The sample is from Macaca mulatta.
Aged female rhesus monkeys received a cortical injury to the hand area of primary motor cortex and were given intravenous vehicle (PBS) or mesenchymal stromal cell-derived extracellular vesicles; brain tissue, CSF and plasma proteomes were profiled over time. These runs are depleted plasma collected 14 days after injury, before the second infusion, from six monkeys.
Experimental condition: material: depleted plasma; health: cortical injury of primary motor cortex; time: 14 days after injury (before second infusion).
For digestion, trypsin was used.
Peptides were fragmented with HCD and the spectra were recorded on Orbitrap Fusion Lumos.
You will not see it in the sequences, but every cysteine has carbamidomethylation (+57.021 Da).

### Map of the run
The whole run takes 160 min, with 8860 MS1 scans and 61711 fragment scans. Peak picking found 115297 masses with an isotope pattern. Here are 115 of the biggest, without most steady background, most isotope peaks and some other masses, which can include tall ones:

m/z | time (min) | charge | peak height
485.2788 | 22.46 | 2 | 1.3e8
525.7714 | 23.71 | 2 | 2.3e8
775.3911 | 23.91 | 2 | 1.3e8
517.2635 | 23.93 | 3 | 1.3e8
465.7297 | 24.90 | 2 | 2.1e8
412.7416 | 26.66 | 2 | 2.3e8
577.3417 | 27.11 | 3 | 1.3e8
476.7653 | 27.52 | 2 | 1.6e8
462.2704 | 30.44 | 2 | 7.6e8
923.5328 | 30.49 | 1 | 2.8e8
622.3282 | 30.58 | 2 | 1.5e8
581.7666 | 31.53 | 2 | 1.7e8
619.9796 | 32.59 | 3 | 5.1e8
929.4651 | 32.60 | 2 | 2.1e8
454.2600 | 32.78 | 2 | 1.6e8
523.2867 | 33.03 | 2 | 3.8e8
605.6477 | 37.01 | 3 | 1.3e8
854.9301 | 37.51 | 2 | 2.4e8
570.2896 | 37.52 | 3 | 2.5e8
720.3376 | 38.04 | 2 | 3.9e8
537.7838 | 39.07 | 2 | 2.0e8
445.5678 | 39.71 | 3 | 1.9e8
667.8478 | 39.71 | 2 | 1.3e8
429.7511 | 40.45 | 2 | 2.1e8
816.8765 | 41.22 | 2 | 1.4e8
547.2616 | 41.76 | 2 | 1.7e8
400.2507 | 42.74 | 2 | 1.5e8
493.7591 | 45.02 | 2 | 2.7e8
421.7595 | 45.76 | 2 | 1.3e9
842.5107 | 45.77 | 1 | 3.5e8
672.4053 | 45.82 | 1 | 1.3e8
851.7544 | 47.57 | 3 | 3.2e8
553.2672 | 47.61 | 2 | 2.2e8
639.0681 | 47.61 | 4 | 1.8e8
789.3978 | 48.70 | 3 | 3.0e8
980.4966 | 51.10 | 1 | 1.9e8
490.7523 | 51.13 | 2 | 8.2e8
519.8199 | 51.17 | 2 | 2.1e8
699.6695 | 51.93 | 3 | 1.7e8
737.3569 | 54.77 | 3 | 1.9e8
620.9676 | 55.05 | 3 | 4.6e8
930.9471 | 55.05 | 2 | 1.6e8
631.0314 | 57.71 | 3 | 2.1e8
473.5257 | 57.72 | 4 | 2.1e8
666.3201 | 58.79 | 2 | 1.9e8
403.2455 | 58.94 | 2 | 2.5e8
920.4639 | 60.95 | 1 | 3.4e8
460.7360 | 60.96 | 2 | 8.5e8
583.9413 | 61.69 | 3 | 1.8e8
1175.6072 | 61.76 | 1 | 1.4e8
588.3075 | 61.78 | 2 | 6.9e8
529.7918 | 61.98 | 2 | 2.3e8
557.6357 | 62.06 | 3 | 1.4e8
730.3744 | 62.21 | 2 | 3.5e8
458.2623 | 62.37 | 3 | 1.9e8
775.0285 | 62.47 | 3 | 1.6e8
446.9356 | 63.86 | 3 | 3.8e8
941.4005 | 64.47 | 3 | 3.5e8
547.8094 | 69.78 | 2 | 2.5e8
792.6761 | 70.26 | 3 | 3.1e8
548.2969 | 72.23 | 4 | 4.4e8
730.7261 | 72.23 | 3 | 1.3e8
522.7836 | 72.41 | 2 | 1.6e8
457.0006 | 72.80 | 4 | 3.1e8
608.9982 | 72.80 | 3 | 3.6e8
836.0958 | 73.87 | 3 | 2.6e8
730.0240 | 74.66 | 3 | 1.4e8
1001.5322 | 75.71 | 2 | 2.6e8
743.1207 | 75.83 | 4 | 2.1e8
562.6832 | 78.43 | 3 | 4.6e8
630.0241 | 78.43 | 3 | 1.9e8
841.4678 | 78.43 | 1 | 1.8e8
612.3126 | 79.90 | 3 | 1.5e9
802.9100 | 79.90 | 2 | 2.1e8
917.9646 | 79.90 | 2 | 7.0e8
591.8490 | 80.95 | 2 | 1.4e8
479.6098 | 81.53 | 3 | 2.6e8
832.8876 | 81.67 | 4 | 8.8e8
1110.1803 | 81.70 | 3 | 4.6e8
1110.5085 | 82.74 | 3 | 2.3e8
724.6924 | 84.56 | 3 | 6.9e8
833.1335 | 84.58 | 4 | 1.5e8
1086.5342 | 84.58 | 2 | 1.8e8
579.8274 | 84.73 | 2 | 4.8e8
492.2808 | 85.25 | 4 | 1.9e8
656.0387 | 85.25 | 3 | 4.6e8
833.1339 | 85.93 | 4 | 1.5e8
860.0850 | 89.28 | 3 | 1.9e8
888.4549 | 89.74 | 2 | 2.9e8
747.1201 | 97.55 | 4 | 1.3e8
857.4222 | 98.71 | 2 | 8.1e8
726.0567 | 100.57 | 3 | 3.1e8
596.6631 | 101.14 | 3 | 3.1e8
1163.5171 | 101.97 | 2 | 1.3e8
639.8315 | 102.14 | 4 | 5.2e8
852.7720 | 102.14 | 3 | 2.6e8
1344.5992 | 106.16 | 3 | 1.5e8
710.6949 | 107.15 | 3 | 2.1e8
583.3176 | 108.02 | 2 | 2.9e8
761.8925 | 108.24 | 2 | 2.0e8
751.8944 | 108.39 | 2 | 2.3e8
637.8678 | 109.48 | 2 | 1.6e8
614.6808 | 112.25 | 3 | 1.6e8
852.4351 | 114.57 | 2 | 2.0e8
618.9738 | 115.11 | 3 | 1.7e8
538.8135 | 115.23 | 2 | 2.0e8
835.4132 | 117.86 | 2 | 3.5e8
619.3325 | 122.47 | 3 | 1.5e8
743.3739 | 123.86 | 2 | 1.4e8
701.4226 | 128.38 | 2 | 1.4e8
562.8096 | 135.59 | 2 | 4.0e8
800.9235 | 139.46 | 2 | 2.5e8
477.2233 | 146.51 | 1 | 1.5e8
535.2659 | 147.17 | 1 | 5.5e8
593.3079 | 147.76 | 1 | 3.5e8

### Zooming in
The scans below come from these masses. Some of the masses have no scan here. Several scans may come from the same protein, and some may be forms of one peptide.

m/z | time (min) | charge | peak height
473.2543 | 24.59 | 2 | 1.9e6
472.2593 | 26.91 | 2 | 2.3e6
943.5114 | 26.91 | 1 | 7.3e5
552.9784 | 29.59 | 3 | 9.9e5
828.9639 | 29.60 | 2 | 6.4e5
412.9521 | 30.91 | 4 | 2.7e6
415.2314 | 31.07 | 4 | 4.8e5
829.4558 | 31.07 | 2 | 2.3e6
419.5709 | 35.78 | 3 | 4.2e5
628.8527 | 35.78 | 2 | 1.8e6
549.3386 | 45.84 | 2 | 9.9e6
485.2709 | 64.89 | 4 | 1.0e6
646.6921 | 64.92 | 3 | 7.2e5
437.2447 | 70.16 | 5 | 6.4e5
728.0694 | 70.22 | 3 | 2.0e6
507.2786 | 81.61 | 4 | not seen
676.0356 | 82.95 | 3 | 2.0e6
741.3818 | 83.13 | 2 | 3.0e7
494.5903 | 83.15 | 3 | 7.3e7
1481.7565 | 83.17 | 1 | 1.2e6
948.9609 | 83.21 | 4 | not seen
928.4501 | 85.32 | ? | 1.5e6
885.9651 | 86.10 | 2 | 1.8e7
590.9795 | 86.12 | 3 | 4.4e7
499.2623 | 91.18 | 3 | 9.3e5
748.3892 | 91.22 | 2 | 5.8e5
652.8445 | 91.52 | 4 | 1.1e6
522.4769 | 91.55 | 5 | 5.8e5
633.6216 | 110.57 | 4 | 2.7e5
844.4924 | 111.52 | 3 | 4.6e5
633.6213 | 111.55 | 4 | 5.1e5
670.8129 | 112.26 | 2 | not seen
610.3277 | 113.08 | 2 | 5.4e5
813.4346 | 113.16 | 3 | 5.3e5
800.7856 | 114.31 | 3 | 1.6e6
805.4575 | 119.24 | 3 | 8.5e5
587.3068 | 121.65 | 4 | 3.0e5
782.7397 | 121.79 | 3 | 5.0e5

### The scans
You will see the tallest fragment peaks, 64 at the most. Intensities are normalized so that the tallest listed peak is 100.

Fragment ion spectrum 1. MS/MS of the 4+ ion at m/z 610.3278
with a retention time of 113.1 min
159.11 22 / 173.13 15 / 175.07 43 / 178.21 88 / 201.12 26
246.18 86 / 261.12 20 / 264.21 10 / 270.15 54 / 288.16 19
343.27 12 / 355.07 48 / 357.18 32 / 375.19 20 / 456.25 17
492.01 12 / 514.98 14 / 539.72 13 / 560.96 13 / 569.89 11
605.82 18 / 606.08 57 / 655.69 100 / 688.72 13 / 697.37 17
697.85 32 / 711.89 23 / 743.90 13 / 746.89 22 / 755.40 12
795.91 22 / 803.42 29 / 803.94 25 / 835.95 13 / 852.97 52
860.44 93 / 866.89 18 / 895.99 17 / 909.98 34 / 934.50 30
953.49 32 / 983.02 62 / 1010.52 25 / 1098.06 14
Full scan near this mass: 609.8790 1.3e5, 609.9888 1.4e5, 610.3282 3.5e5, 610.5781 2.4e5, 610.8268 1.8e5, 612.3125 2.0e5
Fragment matches:
mz,ion
246.18,y2+
697.37,y12++
746.89,y13++
803.42,y14++
852.97,y15++
934.50,y16++
655.69,y17+++
688.72,y18+++
755.40,y20+++
175.07,b2+
288.16,b3+
375.19,b4+
983.02,b18++
270.15,b3-H2O+
357.18,b4-H2O+
456.25,b5-H2O+
605.82,precursor-H2O++++
606.08,precursor-NH3++++
173.13,int SL-CO
201.12,int SL
261.12,int PY
Possible identities:
1. SSLSVPYVIVPLKTGQQEVEVK and a calcium ion in place of two protons (+37.947 Da), position not fixed by the fragments | 0.90
Source protein: Complement C3 (C3, H9EXI6)

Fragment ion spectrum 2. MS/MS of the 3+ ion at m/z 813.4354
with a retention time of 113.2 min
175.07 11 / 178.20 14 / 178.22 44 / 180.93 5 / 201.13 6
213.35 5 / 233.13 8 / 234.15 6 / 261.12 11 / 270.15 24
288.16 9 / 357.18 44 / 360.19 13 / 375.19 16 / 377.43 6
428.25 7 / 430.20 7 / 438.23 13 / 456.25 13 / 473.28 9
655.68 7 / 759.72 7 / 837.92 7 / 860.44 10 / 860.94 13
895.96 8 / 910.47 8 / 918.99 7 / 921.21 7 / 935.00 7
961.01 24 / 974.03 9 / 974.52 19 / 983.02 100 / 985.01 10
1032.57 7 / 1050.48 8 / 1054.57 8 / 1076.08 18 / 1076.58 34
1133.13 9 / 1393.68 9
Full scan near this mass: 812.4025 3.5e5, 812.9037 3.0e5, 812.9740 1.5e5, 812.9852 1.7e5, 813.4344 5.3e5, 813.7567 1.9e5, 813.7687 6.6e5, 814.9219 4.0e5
Fragment matches:
mz,ion
983.02,y17++
1032.57,y18++
1076.08,y19++
175.07,b2+
288.16,b3+
375.19,b4+
974.52,y17-NH3++
270.15,b3-H2O+
357.18,b4-H2O+
456.25,b5-H2O+
201.13,int SL
233.13,int PY-CO
261.12,int PY
360.19,int VPY
473.28,int PYVI
1076.58,y19++ M+1
Possible identities:
1. SSLSVPYVIVPLKTGQQEVEVK and a calcium ion in place of two protons (+37.947 Da), position not fixed by the fragments | 0.40
Source protein: Complement C3 (C3, H9EXI6), if the peptide is right

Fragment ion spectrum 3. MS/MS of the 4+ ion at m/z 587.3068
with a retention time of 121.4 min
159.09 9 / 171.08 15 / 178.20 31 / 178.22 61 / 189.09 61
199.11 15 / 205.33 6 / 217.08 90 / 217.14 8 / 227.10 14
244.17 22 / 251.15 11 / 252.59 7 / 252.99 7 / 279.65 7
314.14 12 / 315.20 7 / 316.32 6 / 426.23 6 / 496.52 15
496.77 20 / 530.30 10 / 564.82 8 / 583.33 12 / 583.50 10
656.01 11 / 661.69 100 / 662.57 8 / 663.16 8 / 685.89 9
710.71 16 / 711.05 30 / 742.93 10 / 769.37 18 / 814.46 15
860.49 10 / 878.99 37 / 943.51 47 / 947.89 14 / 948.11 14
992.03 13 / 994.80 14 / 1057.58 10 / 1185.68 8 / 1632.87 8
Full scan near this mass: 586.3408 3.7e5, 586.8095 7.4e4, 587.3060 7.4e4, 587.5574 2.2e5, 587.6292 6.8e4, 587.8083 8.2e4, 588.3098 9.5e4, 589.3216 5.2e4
Fragment matches:
mz,ion
244.17,y2+
315.20,y3+
814.46,y7+
943.51,y8+
685.89,y11++
878.99,y14++
992.03,y16++
661.69,y16+++
496.52,y16++++
710.71,y17+++
217.08,b2+
426.23,y4-H2O+
189.09,a2+
199.11,int PE-CO
227.10,int PE
314.14,int PES
159.09,imm(W)
496.77,y16++++ M+1
711.05,y17+++ M+1
Possible identities:
1. SEFPESWLWKIEELKEAPK | 0.90
Source protein: Complement C3 (C3, H9EXI6)

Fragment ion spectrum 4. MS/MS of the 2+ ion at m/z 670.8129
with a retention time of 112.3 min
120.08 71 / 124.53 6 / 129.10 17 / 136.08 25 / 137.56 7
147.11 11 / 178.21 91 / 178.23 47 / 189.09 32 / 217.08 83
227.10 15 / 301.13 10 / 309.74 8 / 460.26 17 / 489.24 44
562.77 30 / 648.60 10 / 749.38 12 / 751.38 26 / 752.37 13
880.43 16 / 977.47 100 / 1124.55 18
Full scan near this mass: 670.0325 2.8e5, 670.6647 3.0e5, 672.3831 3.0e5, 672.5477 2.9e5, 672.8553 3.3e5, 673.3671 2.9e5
Fragment matches:
mz,ion
147.11,y1+
751.38,y5+
880.43,y6+
977.47,y7+
489.24,y7++
1124.55,y8+
562.77,y8++
217.08,b2+
129.10,y1-H2O+
460.26,y3-H2O+
189.09,a2+
227.10,int PE
120.08,imm(F)
Possible identities:
1. SEFPESWLW[+31.9898]K | 0.45
2. SEFPESW[+31.9898]LWK | 0.45
Positional isomers that this scan does not fully resolve.
Source protein: Complement C3 (C3, H9EXI6)

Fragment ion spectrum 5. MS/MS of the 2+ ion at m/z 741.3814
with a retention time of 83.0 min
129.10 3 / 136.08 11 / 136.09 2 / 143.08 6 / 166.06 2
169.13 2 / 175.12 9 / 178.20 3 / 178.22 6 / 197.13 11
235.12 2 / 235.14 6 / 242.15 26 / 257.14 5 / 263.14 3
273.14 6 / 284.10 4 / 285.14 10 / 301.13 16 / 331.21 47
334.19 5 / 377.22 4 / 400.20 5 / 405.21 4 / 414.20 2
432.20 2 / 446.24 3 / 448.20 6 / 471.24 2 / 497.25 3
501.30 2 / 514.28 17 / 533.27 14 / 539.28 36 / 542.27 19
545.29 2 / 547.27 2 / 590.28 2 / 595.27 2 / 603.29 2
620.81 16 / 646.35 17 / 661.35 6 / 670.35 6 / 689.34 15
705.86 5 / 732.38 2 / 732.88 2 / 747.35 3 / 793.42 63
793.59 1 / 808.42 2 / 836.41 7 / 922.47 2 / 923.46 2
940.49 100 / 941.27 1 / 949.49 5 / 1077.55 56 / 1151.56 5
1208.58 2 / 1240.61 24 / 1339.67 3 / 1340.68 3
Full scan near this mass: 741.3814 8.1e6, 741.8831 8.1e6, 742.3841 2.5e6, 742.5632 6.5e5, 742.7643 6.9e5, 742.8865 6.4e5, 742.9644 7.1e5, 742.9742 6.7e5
Fragment matches:
mz,ion
175.12,y1+
331.21,y3+
446.24,y4+
533.27,y5+
646.35,y6+
793.42,y7+
940.49,y8+
1077.55,y9+
539.28,y9++
1240.61,y10+
620.81,y10++
1339.67,y11+
670.35,y11++
705.86,y12++
143.08,b2+
242.15,b3+
405.21,b4+
542.27,b5+
689.34,b6+
836.41,b7+
949.49,b8+
1151.56,b10+
1208.58,b11+
922.47,y8-H2O+
923.46,y8-NH3+
377.22,a4+
514.28,a5+
661.35,a6+
808.42,a7+
732.38,precursor-H2O++
235.14,int VY-CO
257.14,int HF-CO
263.14,int VY
273.14,int YH-CO
285.14,int HF
301.13,int YH
400.20,int VYH
432.20,int HFF
448.20,int YHF
471.24,int AVYH
545.29,int HFFI
547.27,int VYHF
595.27,int YHFF
136.08,imm(Y)
732.88,precursor-H2O++ M+1
1340.68,y11+ M+1
Possible identities:
1. AAVYHFFISDGVR | 0.99
Source protein: Complement C3 (C3, H9EXI6)

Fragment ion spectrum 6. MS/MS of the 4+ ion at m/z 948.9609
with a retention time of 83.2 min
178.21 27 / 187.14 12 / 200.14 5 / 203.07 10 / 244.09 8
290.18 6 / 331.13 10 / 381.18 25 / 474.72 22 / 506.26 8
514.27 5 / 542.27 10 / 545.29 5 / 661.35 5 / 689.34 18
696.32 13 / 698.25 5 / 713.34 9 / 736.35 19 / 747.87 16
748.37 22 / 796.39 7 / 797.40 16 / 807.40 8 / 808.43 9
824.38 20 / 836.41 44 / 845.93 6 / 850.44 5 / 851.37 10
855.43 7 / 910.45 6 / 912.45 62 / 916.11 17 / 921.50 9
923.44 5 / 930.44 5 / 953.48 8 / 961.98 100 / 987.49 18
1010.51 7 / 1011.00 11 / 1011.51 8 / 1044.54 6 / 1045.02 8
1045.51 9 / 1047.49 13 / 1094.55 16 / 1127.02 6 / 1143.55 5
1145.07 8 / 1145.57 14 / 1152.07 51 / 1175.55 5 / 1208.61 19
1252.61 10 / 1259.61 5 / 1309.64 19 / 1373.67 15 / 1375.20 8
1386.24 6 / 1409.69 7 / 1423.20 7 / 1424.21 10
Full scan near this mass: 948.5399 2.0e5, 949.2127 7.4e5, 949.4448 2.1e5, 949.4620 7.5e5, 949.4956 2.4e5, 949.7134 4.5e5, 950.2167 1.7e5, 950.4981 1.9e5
Fragment matches:
mz,ion
290.18,y2+
506.26,y4+
736.35,y6+
851.37,y7+
474.72,y8++
1047.49,y9+
1175.55,y10+
912.45,b16++
961.98,b17++
1094.55,b20++
1152.07,b21++
1208.61,b22++
1309.64,b24++
1373.67,b25++
916.11,b25+++
1423.20,b26++
845.93,b15-H2O++
1143.55,b21-NH3++
187.14,a2+
203.07,int SD
244.09,int DQ
331.13,int SDQ
381.18,int PPAD
Possible identities:
1. TLDPERLGQEGVQREDVPPADLSDQVPDTESETR[+14.0157] | 0.25
2. TLDPERLGQEGVQREDVPPADLSDQVPDTESE[+14.0157]TR | 0.15
Positional isomers that this scan does not fully resolve.
Source protein: Complement C3 (C3, H9EXI6), if the peptide is right

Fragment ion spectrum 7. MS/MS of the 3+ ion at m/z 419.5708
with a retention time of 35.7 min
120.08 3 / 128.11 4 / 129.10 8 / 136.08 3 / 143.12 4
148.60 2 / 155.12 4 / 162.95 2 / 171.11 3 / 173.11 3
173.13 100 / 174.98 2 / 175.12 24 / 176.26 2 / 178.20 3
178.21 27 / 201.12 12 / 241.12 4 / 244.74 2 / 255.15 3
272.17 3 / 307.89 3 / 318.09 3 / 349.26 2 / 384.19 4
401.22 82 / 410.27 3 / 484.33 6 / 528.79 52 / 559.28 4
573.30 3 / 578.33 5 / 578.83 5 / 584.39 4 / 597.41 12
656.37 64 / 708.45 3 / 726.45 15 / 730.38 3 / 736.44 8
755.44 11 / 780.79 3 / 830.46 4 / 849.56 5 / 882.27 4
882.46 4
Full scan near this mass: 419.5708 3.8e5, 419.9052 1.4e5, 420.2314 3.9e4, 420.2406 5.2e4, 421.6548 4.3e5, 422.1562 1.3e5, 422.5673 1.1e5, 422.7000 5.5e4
Fragment matches:
mz,ion
175.12,y1+
401.22,y3+
730.38,y6+
528.79,y9++
578.33,y10++
201.12,b2+
384.19,y3-NH3+
173.13,a2+
143.12,int VA-CO
171.11,int VA
578.83,y10++ M+1
Possible identities:
1. TVAVRTLDPER | 0.99
Source protein: Complement C3 (C3, H9EXI6)

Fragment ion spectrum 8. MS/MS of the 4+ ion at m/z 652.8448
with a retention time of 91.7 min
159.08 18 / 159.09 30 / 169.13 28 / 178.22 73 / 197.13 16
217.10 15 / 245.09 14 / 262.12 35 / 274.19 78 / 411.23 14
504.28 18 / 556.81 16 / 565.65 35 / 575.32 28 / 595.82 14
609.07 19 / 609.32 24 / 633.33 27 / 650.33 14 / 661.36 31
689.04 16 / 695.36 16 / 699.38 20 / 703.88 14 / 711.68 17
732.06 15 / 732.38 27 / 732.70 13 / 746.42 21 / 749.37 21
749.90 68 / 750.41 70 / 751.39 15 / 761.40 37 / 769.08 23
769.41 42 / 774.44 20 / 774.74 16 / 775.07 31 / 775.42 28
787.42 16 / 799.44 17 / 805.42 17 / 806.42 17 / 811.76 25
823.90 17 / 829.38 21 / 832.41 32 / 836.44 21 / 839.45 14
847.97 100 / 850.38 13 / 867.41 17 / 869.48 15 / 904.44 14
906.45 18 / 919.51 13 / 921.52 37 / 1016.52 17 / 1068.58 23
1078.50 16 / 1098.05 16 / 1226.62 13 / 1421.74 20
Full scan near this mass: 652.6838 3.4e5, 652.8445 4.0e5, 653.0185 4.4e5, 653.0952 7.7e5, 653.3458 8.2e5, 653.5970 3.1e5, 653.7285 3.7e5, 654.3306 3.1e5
Fragment matches:
mz,ion
661.36,y6+
774.44,y7+
921.52,y8+
1068.58,y9+
805.42,y14++
869.48,y15++
689.04,y18+++
732.06,y19+++
774.74,y20+++
836.44,y22+++
159.08,b2+
761.40,y13-NH3++
Possible identities:
1. TGQQEVEVKAAVYHFFISDGVRK | 0.99
Source protein: Complement C3 (C3, H9EXI6)

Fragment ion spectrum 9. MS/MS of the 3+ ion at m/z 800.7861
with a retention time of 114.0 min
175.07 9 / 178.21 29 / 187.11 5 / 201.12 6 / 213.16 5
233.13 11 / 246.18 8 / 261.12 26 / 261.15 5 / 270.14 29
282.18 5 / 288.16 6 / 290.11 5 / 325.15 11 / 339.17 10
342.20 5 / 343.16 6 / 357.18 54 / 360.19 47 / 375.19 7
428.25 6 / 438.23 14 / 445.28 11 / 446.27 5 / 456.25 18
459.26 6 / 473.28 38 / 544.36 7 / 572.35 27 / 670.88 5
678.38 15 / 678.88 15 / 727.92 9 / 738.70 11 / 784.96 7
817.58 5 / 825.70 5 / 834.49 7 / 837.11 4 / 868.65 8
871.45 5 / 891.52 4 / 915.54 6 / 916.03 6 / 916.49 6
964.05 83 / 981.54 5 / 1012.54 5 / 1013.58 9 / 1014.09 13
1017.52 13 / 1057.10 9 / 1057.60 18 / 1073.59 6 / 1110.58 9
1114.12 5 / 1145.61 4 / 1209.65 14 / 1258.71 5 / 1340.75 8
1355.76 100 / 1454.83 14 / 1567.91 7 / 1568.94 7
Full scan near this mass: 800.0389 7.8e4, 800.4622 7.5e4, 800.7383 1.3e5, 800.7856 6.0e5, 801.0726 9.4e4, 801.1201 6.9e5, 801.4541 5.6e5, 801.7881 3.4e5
Compared with scan 1, the neutral mass is about 37.95 Da lighter. The peaks in common include scan 1's b2+, b3+, b4+ and y2+. Shifted by that mass, divided by the ion's charge: that scan's y12++ to 678.38, y13++ to 727.92, y16++ to 915.54.
Fragment matches:
mz,ion
246.18,y2+
916.49,y8+
1017.52,y9+
1145.61,y10+
1258.71,y11+
1355.76,y12+
678.38,y12++
1454.83,y13+
727.92,y13++
1567.91,y14+
915.54,y16++
964.05,y17++
1057.10,y19++
175.07,b2+
288.16,b3+
375.19,b4+
1013.58,b19++
270.14,b3-H2O+
357.18,b4-H2O+
456.25,b5-H2O+
187.11,int SV
201.12,int SL
233.13,int PY-CO
261.12,int PY
360.19,int VPY
459.26,int VPYV
473.28,int PYVI
572.35,int PYVIV
678.88,y12++ M+1
1014.09,b19++ M+1
1057.60,y19++ M+1
Possible identities:
1. SSLSVPYVIVPLKTGQQEVEVK | 0.99
Source protein: Complement C3 (C3, H9EXI6)

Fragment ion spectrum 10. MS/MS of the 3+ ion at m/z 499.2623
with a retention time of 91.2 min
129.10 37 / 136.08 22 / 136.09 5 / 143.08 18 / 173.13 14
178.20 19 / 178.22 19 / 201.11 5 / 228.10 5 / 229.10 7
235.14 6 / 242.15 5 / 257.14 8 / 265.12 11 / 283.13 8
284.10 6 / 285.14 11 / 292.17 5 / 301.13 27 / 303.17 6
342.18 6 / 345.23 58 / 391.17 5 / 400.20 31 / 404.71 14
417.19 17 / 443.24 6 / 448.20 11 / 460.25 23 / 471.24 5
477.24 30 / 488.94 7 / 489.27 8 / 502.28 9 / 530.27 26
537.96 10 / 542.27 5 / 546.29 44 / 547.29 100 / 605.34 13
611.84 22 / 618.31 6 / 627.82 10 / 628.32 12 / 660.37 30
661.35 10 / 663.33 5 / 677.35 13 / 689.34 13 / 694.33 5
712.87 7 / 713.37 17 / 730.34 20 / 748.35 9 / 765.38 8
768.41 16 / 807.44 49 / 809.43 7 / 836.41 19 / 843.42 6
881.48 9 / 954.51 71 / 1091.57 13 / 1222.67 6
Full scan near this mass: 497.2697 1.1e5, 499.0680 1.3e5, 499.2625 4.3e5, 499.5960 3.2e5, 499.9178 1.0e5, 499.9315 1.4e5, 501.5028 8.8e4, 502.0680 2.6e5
Relative to scan 5, the neutral mass is about 14.02 Da heavier. Shared peaks include scan 5's b2+, b3+, b5+, b6+ and b7+. Moved by the same mass: that scan's y3+ to 345.23, y4+ to 460.25, y5+ to 547.29, y6+ to 660.37, y7+ to 807.44.
Fragment matches:
mz,ion
345.23,y3+
460.25,y4+
547.29,y5+
660.37,y6+
807.44,y7+
954.51,y8+
1091.57,y9+
546.29,y9++
627.82,y10++
677.35,y11++
712.87,y12++
143.08,b2+
242.15,b3+
542.27,b5+
689.34,b6+
836.41,b7+
661.35,a6+
257.14,int HF-CO
285.14,int HF
301.13,int YH
400.20,int VYH
448.20,int YHF
471.24,int AVYH
136.08,imm(Y)
Possible identities:
1. AAVYHFFISDGVR[+14.0157] | 0.85
Source protein: Complement C3 (C3, H9EXI6)

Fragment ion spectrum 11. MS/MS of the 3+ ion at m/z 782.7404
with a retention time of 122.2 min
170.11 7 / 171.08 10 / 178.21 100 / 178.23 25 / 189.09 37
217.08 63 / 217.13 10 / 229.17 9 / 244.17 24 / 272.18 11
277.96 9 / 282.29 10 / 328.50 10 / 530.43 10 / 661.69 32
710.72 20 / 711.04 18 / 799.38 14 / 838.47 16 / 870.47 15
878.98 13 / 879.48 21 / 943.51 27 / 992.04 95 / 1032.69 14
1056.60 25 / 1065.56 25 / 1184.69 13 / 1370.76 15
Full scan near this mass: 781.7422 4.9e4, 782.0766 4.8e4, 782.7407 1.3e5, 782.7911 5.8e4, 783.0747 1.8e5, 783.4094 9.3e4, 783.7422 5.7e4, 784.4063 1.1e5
The same neutral mass as scan 3, in a different charge state. The peaks in common include that scan's b2+, y2+, y8+, y16++ and y16+++.
Fragment matches:
mz,ion
244.17,y2+
943.51,y8+
1056.60,y9+
1184.69,y10+
992.04,y16++
661.69,y16+++
1065.56,y17++
217.08,b2+
870.47,y14-NH3++
189.09,a2+
799.38,int PESWLW
Possible identities:
1. SEFPESWLWKIEELKEAPK | 0.90
Source protein: Complement C3 (C3, H9EXI6)

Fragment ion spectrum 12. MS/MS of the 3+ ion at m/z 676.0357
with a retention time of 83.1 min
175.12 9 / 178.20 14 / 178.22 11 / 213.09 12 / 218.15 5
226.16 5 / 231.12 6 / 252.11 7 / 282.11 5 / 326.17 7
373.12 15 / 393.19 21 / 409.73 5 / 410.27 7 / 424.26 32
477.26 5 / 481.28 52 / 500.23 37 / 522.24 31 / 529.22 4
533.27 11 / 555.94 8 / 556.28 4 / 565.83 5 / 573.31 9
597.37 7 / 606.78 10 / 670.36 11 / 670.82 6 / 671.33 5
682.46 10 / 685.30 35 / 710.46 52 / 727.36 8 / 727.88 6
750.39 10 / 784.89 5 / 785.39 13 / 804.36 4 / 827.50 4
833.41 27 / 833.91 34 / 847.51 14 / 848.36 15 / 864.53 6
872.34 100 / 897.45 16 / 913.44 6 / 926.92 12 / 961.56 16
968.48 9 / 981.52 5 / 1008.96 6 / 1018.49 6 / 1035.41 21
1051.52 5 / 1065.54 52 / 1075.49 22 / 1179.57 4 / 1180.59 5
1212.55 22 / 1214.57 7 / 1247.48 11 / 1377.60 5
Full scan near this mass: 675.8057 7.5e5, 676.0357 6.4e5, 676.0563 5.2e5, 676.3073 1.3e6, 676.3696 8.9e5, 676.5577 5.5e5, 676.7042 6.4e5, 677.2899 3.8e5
Fragment matches:
mz,ion
218.15,y2+
750.39,y7+
897.45,y8+
968.48,y9+
1065.54,y10+
533.27,y10++
1179.57,y11+
597.37,b5+
710.46,b6+
847.51,b7+
424.26,b7++
961.56,b8+
481.28,b8++
682.46,a6+
670.36,precursor-NH3+++
Possible identities:
1. VRVELLHNPAFCSLATAK | 0.90
Source protein: Complement C3 (C3, H9EXI6)

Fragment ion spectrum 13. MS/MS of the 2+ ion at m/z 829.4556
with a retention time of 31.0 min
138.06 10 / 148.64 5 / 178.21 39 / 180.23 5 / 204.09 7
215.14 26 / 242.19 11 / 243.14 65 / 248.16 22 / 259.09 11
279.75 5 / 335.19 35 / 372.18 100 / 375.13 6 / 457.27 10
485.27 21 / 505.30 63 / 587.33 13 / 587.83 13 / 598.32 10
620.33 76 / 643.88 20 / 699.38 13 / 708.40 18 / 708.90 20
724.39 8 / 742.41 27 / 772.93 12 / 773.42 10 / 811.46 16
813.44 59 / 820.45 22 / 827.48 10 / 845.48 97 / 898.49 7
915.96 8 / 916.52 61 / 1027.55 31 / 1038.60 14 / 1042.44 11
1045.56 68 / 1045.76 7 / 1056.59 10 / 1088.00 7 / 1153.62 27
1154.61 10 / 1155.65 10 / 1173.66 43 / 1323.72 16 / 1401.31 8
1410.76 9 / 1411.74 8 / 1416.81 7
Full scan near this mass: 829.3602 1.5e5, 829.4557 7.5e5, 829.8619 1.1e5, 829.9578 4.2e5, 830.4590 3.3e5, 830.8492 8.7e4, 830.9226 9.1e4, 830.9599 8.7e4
Fragment matches:
mz,ion
248.16,y2+
335.19,y3+
505.30,y5+
620.33,y6+
845.48,y8+
916.52,y9+
1045.56,y10+
1173.66,y11+
587.33,y11++
643.88,y12++
708.40,y13++
772.93,y14++
243.14,b2+
372.18,b3+
485.27,b4+
742.41,b6+
813.44,b7+
1038.60,b9+
1153.62,b10+
1323.72,b12+
1410.76,b13+
827.48,y8-H2O+
1027.55,y10-H2O+
1155.65,y11-H2O+
724.39,b6-H2O+
215.14,a2+
457.27,a4+
820.45,precursor-H2O++
242.19,int LK
259.09,int EE
587.83,y11++ M+1
708.90,y13++ M+1
Possible identities:
1. IEELKEAPKN[+0.9840]GISTK | 0.99
Source protein: Complement C3 (C3, H9EXI6)

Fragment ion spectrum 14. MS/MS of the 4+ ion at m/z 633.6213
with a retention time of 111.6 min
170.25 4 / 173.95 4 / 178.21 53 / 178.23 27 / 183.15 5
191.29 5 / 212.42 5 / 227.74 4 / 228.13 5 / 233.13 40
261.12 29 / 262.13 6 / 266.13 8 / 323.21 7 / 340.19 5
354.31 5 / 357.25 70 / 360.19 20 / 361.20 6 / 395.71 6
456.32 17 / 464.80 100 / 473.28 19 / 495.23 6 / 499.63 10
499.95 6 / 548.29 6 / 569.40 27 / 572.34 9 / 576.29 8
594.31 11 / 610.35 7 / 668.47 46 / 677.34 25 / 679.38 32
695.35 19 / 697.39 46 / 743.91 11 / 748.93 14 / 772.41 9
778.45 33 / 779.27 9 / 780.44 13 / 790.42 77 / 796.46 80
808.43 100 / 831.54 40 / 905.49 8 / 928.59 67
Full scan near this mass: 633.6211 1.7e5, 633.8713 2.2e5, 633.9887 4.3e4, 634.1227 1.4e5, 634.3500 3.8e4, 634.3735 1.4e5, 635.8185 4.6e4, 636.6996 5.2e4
Fragment matches:
mz,ion
357.25,y3+
456.32,y4+
569.40,y5+
668.47,y6+
831.54,y7+
928.59,y8+
464.80,y8++
266.13,b2+
495.23,b4+
594.31,b5+
695.35,b6+
808.43,b7+
905.49,b8+
576.29,b5-H2O+
677.34,b6-H2O+
790.42,b7-H2O+
395.71,b7-H2O++
743.91,b14-H2O++
780.44,a7+
233.13,int PY-CO
261.12,int PY
323.21,int PPK
360.19,int VPY
473.28,int PYVI
572.34,int PYVIV
610.35,int PPKSSL
Possible identities:
1. HQQTVTIPPKSSLSVPYVIVPLK | 0.99
Source protein: Complement C3 (C3, H9EXI6)

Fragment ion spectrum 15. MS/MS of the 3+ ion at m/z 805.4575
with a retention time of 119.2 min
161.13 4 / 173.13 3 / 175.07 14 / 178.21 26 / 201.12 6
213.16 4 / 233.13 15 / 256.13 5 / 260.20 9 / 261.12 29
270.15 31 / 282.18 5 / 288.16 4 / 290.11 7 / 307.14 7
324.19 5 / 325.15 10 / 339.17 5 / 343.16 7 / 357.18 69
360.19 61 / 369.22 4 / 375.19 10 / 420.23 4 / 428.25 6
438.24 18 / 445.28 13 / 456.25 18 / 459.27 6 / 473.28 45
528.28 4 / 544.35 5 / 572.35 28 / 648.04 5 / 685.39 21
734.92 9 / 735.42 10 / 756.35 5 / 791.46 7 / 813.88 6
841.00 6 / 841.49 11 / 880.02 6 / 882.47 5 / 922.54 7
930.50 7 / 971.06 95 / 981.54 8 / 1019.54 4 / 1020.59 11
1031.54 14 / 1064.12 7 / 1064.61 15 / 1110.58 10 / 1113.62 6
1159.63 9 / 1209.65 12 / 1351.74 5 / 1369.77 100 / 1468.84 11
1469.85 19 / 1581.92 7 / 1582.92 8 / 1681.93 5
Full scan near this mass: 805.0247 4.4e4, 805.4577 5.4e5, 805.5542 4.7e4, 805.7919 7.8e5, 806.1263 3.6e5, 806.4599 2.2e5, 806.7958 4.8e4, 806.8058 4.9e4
Fragment matches: nothing assigned
Possible identities: not identified

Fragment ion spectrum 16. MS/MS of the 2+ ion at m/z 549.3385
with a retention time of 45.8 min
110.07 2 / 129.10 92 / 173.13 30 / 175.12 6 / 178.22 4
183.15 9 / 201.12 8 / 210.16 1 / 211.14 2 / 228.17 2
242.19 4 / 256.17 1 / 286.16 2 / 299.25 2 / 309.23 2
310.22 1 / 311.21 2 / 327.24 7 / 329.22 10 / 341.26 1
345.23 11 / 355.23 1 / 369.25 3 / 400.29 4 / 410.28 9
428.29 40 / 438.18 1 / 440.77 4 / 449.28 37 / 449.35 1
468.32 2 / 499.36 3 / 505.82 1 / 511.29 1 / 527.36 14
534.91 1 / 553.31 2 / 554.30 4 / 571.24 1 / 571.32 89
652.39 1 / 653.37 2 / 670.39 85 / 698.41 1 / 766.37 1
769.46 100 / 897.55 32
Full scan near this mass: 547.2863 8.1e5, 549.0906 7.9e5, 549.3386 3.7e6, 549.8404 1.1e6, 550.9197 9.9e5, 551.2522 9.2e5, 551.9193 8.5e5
Fragment matches:
mz,ion
175.12,y1+
345.23,y3+
571.32,y5+
286.16,y5++
670.39,y6+
769.46,y7+
897.55,y8+
449.28,y8++
505.82,y9++
201.12,b2+
329.22,b3+
428.29,b4+
527.36,b5+
553.31,y5-H2O+
554.30,y5-NH3+
652.39,y6-H2O+
653.37,y6-NH3+
440.77,y8-NH3++
311.21,b3-H2O+
410.28,b4-H2O+
173.13,a2+
400.29,a4+
499.36,a5+
228.17,int KV
242.19,int LK
327.24,int KVV
341.26,int LKV
Possible identities:
1. SLKVVPEGIR | 0.99
Source protein: Complement C3 (C3, H9EXI6)

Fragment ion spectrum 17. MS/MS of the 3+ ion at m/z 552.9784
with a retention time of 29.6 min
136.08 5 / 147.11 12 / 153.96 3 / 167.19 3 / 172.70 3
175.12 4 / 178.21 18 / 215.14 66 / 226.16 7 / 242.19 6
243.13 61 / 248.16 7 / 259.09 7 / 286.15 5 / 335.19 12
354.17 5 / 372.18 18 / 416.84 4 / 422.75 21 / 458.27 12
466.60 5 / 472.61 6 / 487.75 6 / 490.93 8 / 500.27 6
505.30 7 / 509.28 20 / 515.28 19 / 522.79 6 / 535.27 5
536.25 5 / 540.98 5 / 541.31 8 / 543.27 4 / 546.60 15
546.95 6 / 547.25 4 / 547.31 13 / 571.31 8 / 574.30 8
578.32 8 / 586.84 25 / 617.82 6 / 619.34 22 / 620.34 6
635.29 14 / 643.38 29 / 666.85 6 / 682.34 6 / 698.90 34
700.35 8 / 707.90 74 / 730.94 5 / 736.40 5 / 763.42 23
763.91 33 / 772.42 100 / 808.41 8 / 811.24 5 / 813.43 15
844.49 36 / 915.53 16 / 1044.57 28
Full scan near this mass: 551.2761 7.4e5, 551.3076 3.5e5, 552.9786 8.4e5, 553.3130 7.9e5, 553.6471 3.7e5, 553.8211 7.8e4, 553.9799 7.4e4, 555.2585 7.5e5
Compared with scan 13, this peptide measures about 0.98 Da lighter. Shared peaks include scan 13's b2+, b3+, b7+, y2+, y3+ and y5+. Shifted by that mass, divided by the ion's charge: that scan's y6+ to 619.34, y8+ to 844.49, y9+ to 915.53, y10+ to 1044.57, y11++ to 586.84.
Fragment matches:
mz,ion
147.11,y1+
248.16,y2+
335.19,y3+
505.30,y5+
619.34,y6+
844.49,y8+
422.75,y8++
915.53,y9+
458.27,y9++
1044.57,y10+
522.79,y10++
586.84,y11++
643.38,y12++
707.90,y13++
772.42,y14++
515.28,y14+++
243.13,b2+
372.18,b3+
813.43,b7+
698.90,y13-H2O++
763.42,y14-H2O++
763.91,y14-NH3++
354.17,b3-H2O+
215.14,a2+
547.31,precursor-NH3+++
226.16,int PK
242.19,int LK
259.09,int EE
500.27,int EELK
Possible identities:
1. IEELKEAPKNGISTK | 0.99
Source protein: Complement C3 (C3, H9EXI6)

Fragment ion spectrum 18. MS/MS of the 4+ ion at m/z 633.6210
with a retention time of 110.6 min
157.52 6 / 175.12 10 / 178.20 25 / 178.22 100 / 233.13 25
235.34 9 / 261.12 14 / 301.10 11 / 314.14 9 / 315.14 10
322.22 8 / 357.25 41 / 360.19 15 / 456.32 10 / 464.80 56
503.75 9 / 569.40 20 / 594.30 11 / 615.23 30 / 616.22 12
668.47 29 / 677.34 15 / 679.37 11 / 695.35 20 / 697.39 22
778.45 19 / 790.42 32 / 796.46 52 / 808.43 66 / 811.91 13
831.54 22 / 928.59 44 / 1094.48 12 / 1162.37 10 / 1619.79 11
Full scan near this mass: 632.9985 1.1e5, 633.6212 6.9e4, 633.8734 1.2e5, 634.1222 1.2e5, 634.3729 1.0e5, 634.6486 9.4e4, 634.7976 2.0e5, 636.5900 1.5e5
Same precursor as scan 14. The peaks in common include that scan's b7+, y3+, y4+, y5+, y6+, y7+, y8+ and y8++.
Fragment matches:
mz,ion
357.25,y3+
456.32,y4+
569.40,y5+
668.47,y6+
831.54,y7+
928.59,y8+
464.80,y8++
594.30,b5+
695.35,b6+
808.43,b7+
677.34,b6-H2O+
790.42,b7-H2O+
233.13,int PY-CO
261.12,int PY
360.19,int VPY
Possible identities:
1. HQQTVTIPPKSSLSVPYVIVPLK | 0.90
Source protein: Complement C3 (C3, H9EXI6)

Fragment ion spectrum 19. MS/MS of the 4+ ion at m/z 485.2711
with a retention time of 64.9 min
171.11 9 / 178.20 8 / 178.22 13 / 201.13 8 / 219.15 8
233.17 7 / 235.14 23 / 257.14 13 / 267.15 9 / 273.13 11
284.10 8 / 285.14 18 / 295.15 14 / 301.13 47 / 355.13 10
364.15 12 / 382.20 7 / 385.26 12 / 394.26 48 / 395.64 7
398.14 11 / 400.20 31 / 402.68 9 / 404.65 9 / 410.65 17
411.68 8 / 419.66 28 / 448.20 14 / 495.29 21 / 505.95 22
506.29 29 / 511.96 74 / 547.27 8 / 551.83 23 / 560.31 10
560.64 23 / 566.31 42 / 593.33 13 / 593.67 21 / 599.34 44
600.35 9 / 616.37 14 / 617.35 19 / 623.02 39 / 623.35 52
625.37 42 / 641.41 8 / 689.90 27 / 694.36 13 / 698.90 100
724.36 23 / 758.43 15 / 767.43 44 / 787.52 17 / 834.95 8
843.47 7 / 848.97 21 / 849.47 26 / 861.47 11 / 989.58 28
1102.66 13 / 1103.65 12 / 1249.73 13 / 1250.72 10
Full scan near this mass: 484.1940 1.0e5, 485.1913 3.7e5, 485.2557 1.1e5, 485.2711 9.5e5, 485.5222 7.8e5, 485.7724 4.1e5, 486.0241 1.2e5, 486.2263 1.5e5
Relative to scan 5, this peptide measures about 456.31 Da heavier. Moved by the same mass, divided by the ion's charge: that scan's y3+ to 787.52 (y7+ here), y5+ to 989.58 (y9+ here), y6+ to 1102.66 (y10+ here), y7+ to 1249.73 (y11+ here), y9++ to 767.43 (y13++ here).
Fragment matches:
mz,ion
787.52,y7+
394.26,y7++
989.58,y9+
495.29,y9++
1102.66,y10+
551.83,y10++
1249.73,y11+
625.37,y11++
698.90,y12++
767.43,y13++
511.96,y13+++
848.97,y14++
566.31,y14+++
599.34,y15+++
623.02,y16+++
385.26,y7-H2O++
616.37,y11-H2O++
689.90,y12-H2O++
758.43,y13-H2O++
171.11,int AV
201.13,int IS
257.14,int HF-CO
267.15,int FF-CO
273.13,int YH-CO
285.14,int HF
295.15,int FF
301.13,int YH
400.20,int VYH
448.20,int YHF
547.27,int VYHF
623.35,y16+++ M+1
849.47,y14++ M+1
Possible identities:
1. AAVYHFFISDGVRKSLK | 0.99
Source protein: Complement C3 (C3, H9EXI6)

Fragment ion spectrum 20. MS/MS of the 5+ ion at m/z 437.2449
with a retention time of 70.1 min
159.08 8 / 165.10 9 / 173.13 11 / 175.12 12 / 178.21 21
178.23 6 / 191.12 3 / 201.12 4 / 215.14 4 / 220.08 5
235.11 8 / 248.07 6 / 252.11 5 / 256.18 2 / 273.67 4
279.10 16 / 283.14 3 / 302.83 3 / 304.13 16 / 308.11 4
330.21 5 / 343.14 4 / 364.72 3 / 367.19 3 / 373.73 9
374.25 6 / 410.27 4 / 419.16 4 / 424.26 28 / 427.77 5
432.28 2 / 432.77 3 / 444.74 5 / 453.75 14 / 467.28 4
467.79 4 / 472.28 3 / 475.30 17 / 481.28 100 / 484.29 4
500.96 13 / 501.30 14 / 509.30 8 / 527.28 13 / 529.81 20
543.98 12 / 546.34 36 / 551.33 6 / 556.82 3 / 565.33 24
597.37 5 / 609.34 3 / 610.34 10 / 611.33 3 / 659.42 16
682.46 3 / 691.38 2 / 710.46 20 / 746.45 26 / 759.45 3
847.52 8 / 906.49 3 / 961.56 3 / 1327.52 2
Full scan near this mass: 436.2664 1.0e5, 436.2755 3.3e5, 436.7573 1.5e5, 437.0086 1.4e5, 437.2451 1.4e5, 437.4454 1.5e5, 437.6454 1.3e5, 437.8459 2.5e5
Compared with scan 12, the neutral mass is about 156.10 Da heavier. Shared peaks include scan 12's b5+, b6+, b7+, b7++, b8+ and b8++. Moved by the same mass: scan 12's y7+ to 906.49 (y8+ here).
Fragment matches:
mz,ion
175.12,y1+
475.30,y4+
546.34,y5+
273.67,y5++
659.42,y6+
330.21,y6++
746.45,y7+
373.73,y7++
906.49,y8+
453.75,y8++
302.83,y8+++
527.28,y9++
256.18,b2+
484.29,b4+
597.37,b5+
710.46,b6+
847.52,b7+
424.26,b7++
961.56,b8+
481.28,b8++
529.81,b9++
565.33,b10++
364.72,y7-H2O++
444.74,y8-H2O++
472.28,b8-H2O++
556.82,b10-NH3++
682.46,a6+
173.13,int SL-CO
201.12,int SL
220.08,int CS-CO
248.07,int CS
252.11,int HN
283.14,int NPA
308.11,int FC
Possible identities:
1. VRVELLHNPAFCSLATAKR | 0.99
Source protein: Complement C3 (C3, H9EXI6)

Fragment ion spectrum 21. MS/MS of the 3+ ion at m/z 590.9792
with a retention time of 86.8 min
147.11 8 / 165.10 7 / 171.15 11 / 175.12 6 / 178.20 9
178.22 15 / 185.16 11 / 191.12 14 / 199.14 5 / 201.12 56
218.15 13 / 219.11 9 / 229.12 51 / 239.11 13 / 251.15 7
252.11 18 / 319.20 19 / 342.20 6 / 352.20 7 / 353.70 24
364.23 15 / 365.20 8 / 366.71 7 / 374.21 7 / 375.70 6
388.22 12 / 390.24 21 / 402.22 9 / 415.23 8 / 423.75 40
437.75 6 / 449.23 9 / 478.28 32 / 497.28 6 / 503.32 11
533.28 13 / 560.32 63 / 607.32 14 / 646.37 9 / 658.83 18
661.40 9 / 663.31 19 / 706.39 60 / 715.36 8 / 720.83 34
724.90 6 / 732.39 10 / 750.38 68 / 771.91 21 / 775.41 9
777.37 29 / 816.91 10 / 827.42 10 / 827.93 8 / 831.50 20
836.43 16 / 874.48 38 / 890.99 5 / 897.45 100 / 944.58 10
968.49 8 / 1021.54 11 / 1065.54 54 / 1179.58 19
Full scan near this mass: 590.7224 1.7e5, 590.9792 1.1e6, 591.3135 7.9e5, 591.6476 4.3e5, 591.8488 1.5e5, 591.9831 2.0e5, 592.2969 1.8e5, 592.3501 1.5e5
Compared with scan 12, this peptide measures about 255.17 Da lighter. Recurring here: that scan's y2+, y7+, y8+, y9+, y10+, y10++ and y11+. Shifted by that mass, divided by the ion's charge: scan 12's b5+ to 342.20 (b3+ here), b8+ to 706.39 (b6+ here), b8++ to 353.70 (b6++ here).
Fragment matches:
mz,ion
147.11,y1+
218.15,y2+
319.20,y3+
390.24,y4+
503.32,y5+
750.38,y7+
375.70,y7++
897.45,y8+
449.23,y8++
968.49,y9+
1065.54,y10+
533.28,y10++
1179.58,y11+
658.83,y12++
715.36,y13++
771.91,y14++
836.43,y15++
229.12,b2+
342.20,b3+
706.39,b6+
353.70,b6++
402.22,b7++
874.48,b8+
437.75,b8++
1021.54,b9+
827.42,y15-H2O++
201.12,a2+
191.12,int AF-CO
219.11,int AF
251.15,int LH
252.11,int HN
364.23,int LLH
365.20,int LHN
478.28,int LLHN
Possible identities:
1. VELLHNPAFCSLATAK | 0.99
Source protein: Complement C3 (C3, H9EXI6)

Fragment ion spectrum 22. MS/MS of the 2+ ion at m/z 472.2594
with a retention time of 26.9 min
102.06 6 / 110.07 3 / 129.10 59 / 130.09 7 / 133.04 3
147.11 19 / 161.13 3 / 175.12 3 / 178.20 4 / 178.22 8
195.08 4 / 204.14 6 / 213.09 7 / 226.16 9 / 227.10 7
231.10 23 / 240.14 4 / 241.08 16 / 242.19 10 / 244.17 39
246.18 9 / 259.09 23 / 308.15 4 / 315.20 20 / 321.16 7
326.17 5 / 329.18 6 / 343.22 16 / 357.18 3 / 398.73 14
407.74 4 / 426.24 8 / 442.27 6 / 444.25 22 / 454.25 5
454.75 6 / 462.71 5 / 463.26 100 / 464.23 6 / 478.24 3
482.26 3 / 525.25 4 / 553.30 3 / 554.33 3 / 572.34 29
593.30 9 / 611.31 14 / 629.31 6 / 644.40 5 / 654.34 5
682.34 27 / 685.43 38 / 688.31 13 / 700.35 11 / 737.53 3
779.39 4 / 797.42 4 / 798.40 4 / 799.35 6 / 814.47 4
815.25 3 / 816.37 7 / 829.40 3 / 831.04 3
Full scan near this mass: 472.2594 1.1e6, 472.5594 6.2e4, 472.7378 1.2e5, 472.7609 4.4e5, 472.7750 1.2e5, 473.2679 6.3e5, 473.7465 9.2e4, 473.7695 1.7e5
Against scan 3, the neutral mass is about 1402.69 Da lighter. Recurring here: that scan's y2+, y3+ and y7+.
Fragment matches:
mz,ion
147.11,y1+
244.17,y2+
315.20,y3+
444.25,y4+
572.34,y5+
685.43,y6+
343.22,y6++
814.47,y7+
407.74,y7++
259.09,b2+
629.31,b5+
700.35,b6+
129.10,y1-H2O+
130.09,y1-NH3+
226.16,y2-H2O+
426.24,y4-H2O+
554.33,y5-H2O+
398.73,y7-H2O++
241.08,b2-H2O+
482.26,b4-H2O+
611.31,b5-H2O+
682.34,b6-H2O+
779.39,b7-H2O+
102.06,a1+
231.10,a2+
463.26,precursor-H2O++
242.19,int LK
329.18,int KEA
442.27,int LKEA
Possible identities:
1. EELKEAPK | 0.99
Source protein: Complement C3 (C3, H9EXI6)

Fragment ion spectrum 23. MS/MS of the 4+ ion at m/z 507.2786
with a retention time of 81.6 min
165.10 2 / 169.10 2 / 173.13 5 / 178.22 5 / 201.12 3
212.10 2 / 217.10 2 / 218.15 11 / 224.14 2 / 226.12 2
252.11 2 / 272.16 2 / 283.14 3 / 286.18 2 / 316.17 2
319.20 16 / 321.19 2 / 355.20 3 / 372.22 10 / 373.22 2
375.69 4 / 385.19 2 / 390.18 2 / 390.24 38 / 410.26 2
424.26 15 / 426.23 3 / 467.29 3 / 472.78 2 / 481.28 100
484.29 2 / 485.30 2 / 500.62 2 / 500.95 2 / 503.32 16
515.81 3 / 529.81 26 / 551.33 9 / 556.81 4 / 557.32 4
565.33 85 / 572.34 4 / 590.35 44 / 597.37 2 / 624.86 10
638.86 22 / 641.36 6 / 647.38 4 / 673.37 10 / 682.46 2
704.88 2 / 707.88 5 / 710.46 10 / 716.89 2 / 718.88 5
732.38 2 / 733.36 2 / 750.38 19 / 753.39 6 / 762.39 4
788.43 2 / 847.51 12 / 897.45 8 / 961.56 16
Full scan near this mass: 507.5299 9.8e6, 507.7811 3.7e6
The same neutral mass as scan 12, at another charge. Shared peaks include scan 12's b6+, b7+, b7++, b8+, b8++, y2+, y7+ and y8+.
Fragment matches:
mz,ion
218.15,y2+
319.20,y3+
390.24,y4+
503.32,y5+
590.35,y6+
750.38,y7+
375.69,y7++
897.45,y8+
484.29,b4+
597.37,b5+
710.46,b6+
847.51,b7+
424.26,b7++
961.56,b8+
481.28,b8++
321.19,b8+++
529.81,b9++
565.33,b10++
638.86,b11++
718.88,b12++
762.39,b13++
201.12,y2-NH3+
372.22,y4-H2O+
485.30,y5-H2O+
572.34,y6-H2O+
732.38,y7-H2O+
556.81,b10-NH3++
753.39,b13-H2O++
682.46,a6+
169.10,int PA
212.10,int NP
252.11,int HN
272.16,int SLA
283.14,int NPA
286.18,int LAT
316.17,int PAF
557.32,b10-NH3++ M+1
Possible identities:
1. VRVELLHNPAFCSLATAK | 0.99
Source protein: Complement C3 (C3, H9EXI6)

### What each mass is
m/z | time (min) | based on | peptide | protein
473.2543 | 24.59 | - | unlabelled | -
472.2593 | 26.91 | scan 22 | EELKEAPK | Complement C3 (H9EXI6)
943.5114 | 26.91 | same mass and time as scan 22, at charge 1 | EELKEAPK | Complement C3 (H9EXI6)
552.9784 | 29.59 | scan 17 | IEELKEAPKNGISTK | Complement C3 (H9EXI6)
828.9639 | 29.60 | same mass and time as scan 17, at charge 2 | IEELKEAPKNGISTK | Complement C3 (H9EXI6)
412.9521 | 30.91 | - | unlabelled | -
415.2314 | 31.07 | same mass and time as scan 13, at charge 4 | IEELKEAPKN[+0.9840]GISTK | Complement C3 (H9EXI6)
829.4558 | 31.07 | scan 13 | IEELKEAPKN[+0.9840]GISTK | Complement C3 (H9EXI6)
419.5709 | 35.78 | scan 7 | TVAVRTLDPER | Complement C3 (H9EXI6)
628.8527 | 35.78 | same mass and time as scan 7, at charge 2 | TVAVRTLDPER | Complement C3 (H9EXI6)
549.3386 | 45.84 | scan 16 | SLKVVPEGIR | Complement C3 (H9EXI6)
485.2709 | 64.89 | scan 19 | AAVYHFFISDGVRKSLK | Complement C3 (H9EXI6)
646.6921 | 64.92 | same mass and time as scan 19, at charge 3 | AAVYHFFISDGVRKSLK | Complement C3 (H9EXI6)
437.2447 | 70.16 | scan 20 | VRVELLHNPAFCSLATAKR | Complement C3 (H9EXI6)
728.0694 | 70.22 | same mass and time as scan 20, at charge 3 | VRVELLHNPAFCSLATAKR | Complement C3 (H9EXI6)
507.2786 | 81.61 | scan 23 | VRVELLHNPAFCSLATAK | Complement C3 (H9EXI6)
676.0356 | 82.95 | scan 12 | VRVELLHNPAFCSLATAK | Complement C3 (H9EXI6)
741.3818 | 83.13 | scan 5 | AAVYHFFISDGVR | Complement C3 (H9EXI6)
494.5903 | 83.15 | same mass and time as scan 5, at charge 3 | AAVYHFFISDGVR | Complement C3 (H9EXI6)
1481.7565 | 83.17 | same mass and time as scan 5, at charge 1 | AAVYHFFISDGVR | Complement C3 (H9EXI6)
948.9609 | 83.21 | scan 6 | TLDPERLGQEGVQREDVPPADLSDQVPDTESETR[+14.0157] (only a guess) | Complement C3 (H9EXI6), if the peptide is right
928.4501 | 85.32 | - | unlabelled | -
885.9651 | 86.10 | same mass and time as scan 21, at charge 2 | VELLHNPAFCSLATAK | Complement C3 (H9EXI6)
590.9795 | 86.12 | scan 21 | VELLHNPAFCSLATAK | Complement C3 (H9EXI6)
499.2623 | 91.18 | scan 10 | AAVYHFFISDGVR[+14.0157] | Complement C3 (H9EXI6)
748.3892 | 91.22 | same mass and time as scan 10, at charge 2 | AAVYHFFISDGVR[+14.0157] | Complement C3 (H9EXI6)
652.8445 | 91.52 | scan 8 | TGQQEVEVKAAVYHFFISDGVRK | Complement C3 (H9EXI6)
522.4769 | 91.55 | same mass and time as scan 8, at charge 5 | TGQQEVEVKAAVYHFFISDGVRK | Complement C3 (H9EXI6)
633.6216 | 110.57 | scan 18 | HQQTVTIPPKSSLSVPYVIVPLK | Complement C3 (H9EXI6)
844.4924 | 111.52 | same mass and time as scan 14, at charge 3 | HQQTVTIPPKSSLSVPYVIVPLK | Complement C3 (H9EXI6)
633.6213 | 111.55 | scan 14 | HQQTVTIPPKSSLSVPYVIVPLK | Complement C3 (H9EXI6)
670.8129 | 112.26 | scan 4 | SEFPESWLW[+31.9898]K (site uncertain) | Complement C3 (H9EXI6)
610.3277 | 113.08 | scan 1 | SSLSVPYVIVPLKTGQQEVEVK, carrying a calcium ion in place of two protons (+37.947 Da) at an undetermined site | Complement C3 (H9EXI6)
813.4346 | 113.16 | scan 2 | SSLSVPYVIVPLKTGQQEVEVK and a calcium ion in place of two protons (+37.947 Da), position not fixed by the fragments (only a guess) | Complement C3 (H9EXI6), if the peptide is right
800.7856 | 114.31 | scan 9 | SSLSVPYVIVPLKTGQQEVEVK | Complement C3 (H9EXI6)
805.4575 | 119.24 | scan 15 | unlabelled | -
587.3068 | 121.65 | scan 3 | SEFPESWLWKIEELKEAPK | Complement C3 (H9EXI6)
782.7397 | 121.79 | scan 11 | SEFPESWLWKIEELKEAPK | Complement C3 (H9EXI6)

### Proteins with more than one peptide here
- Scans 1, 3, 4, 5, 7, 8, 9, 10, 11, 12, 13, 14, 16, 17, 18, 19, 20, 21, 22 and 23: 14 peptides of Complement C3 (C3, H9EXI6). These scans cover residues 765-789, 862-880, 882-937 and 941-951 of its 1663 residues. Scans 2 and 6 may belong here too.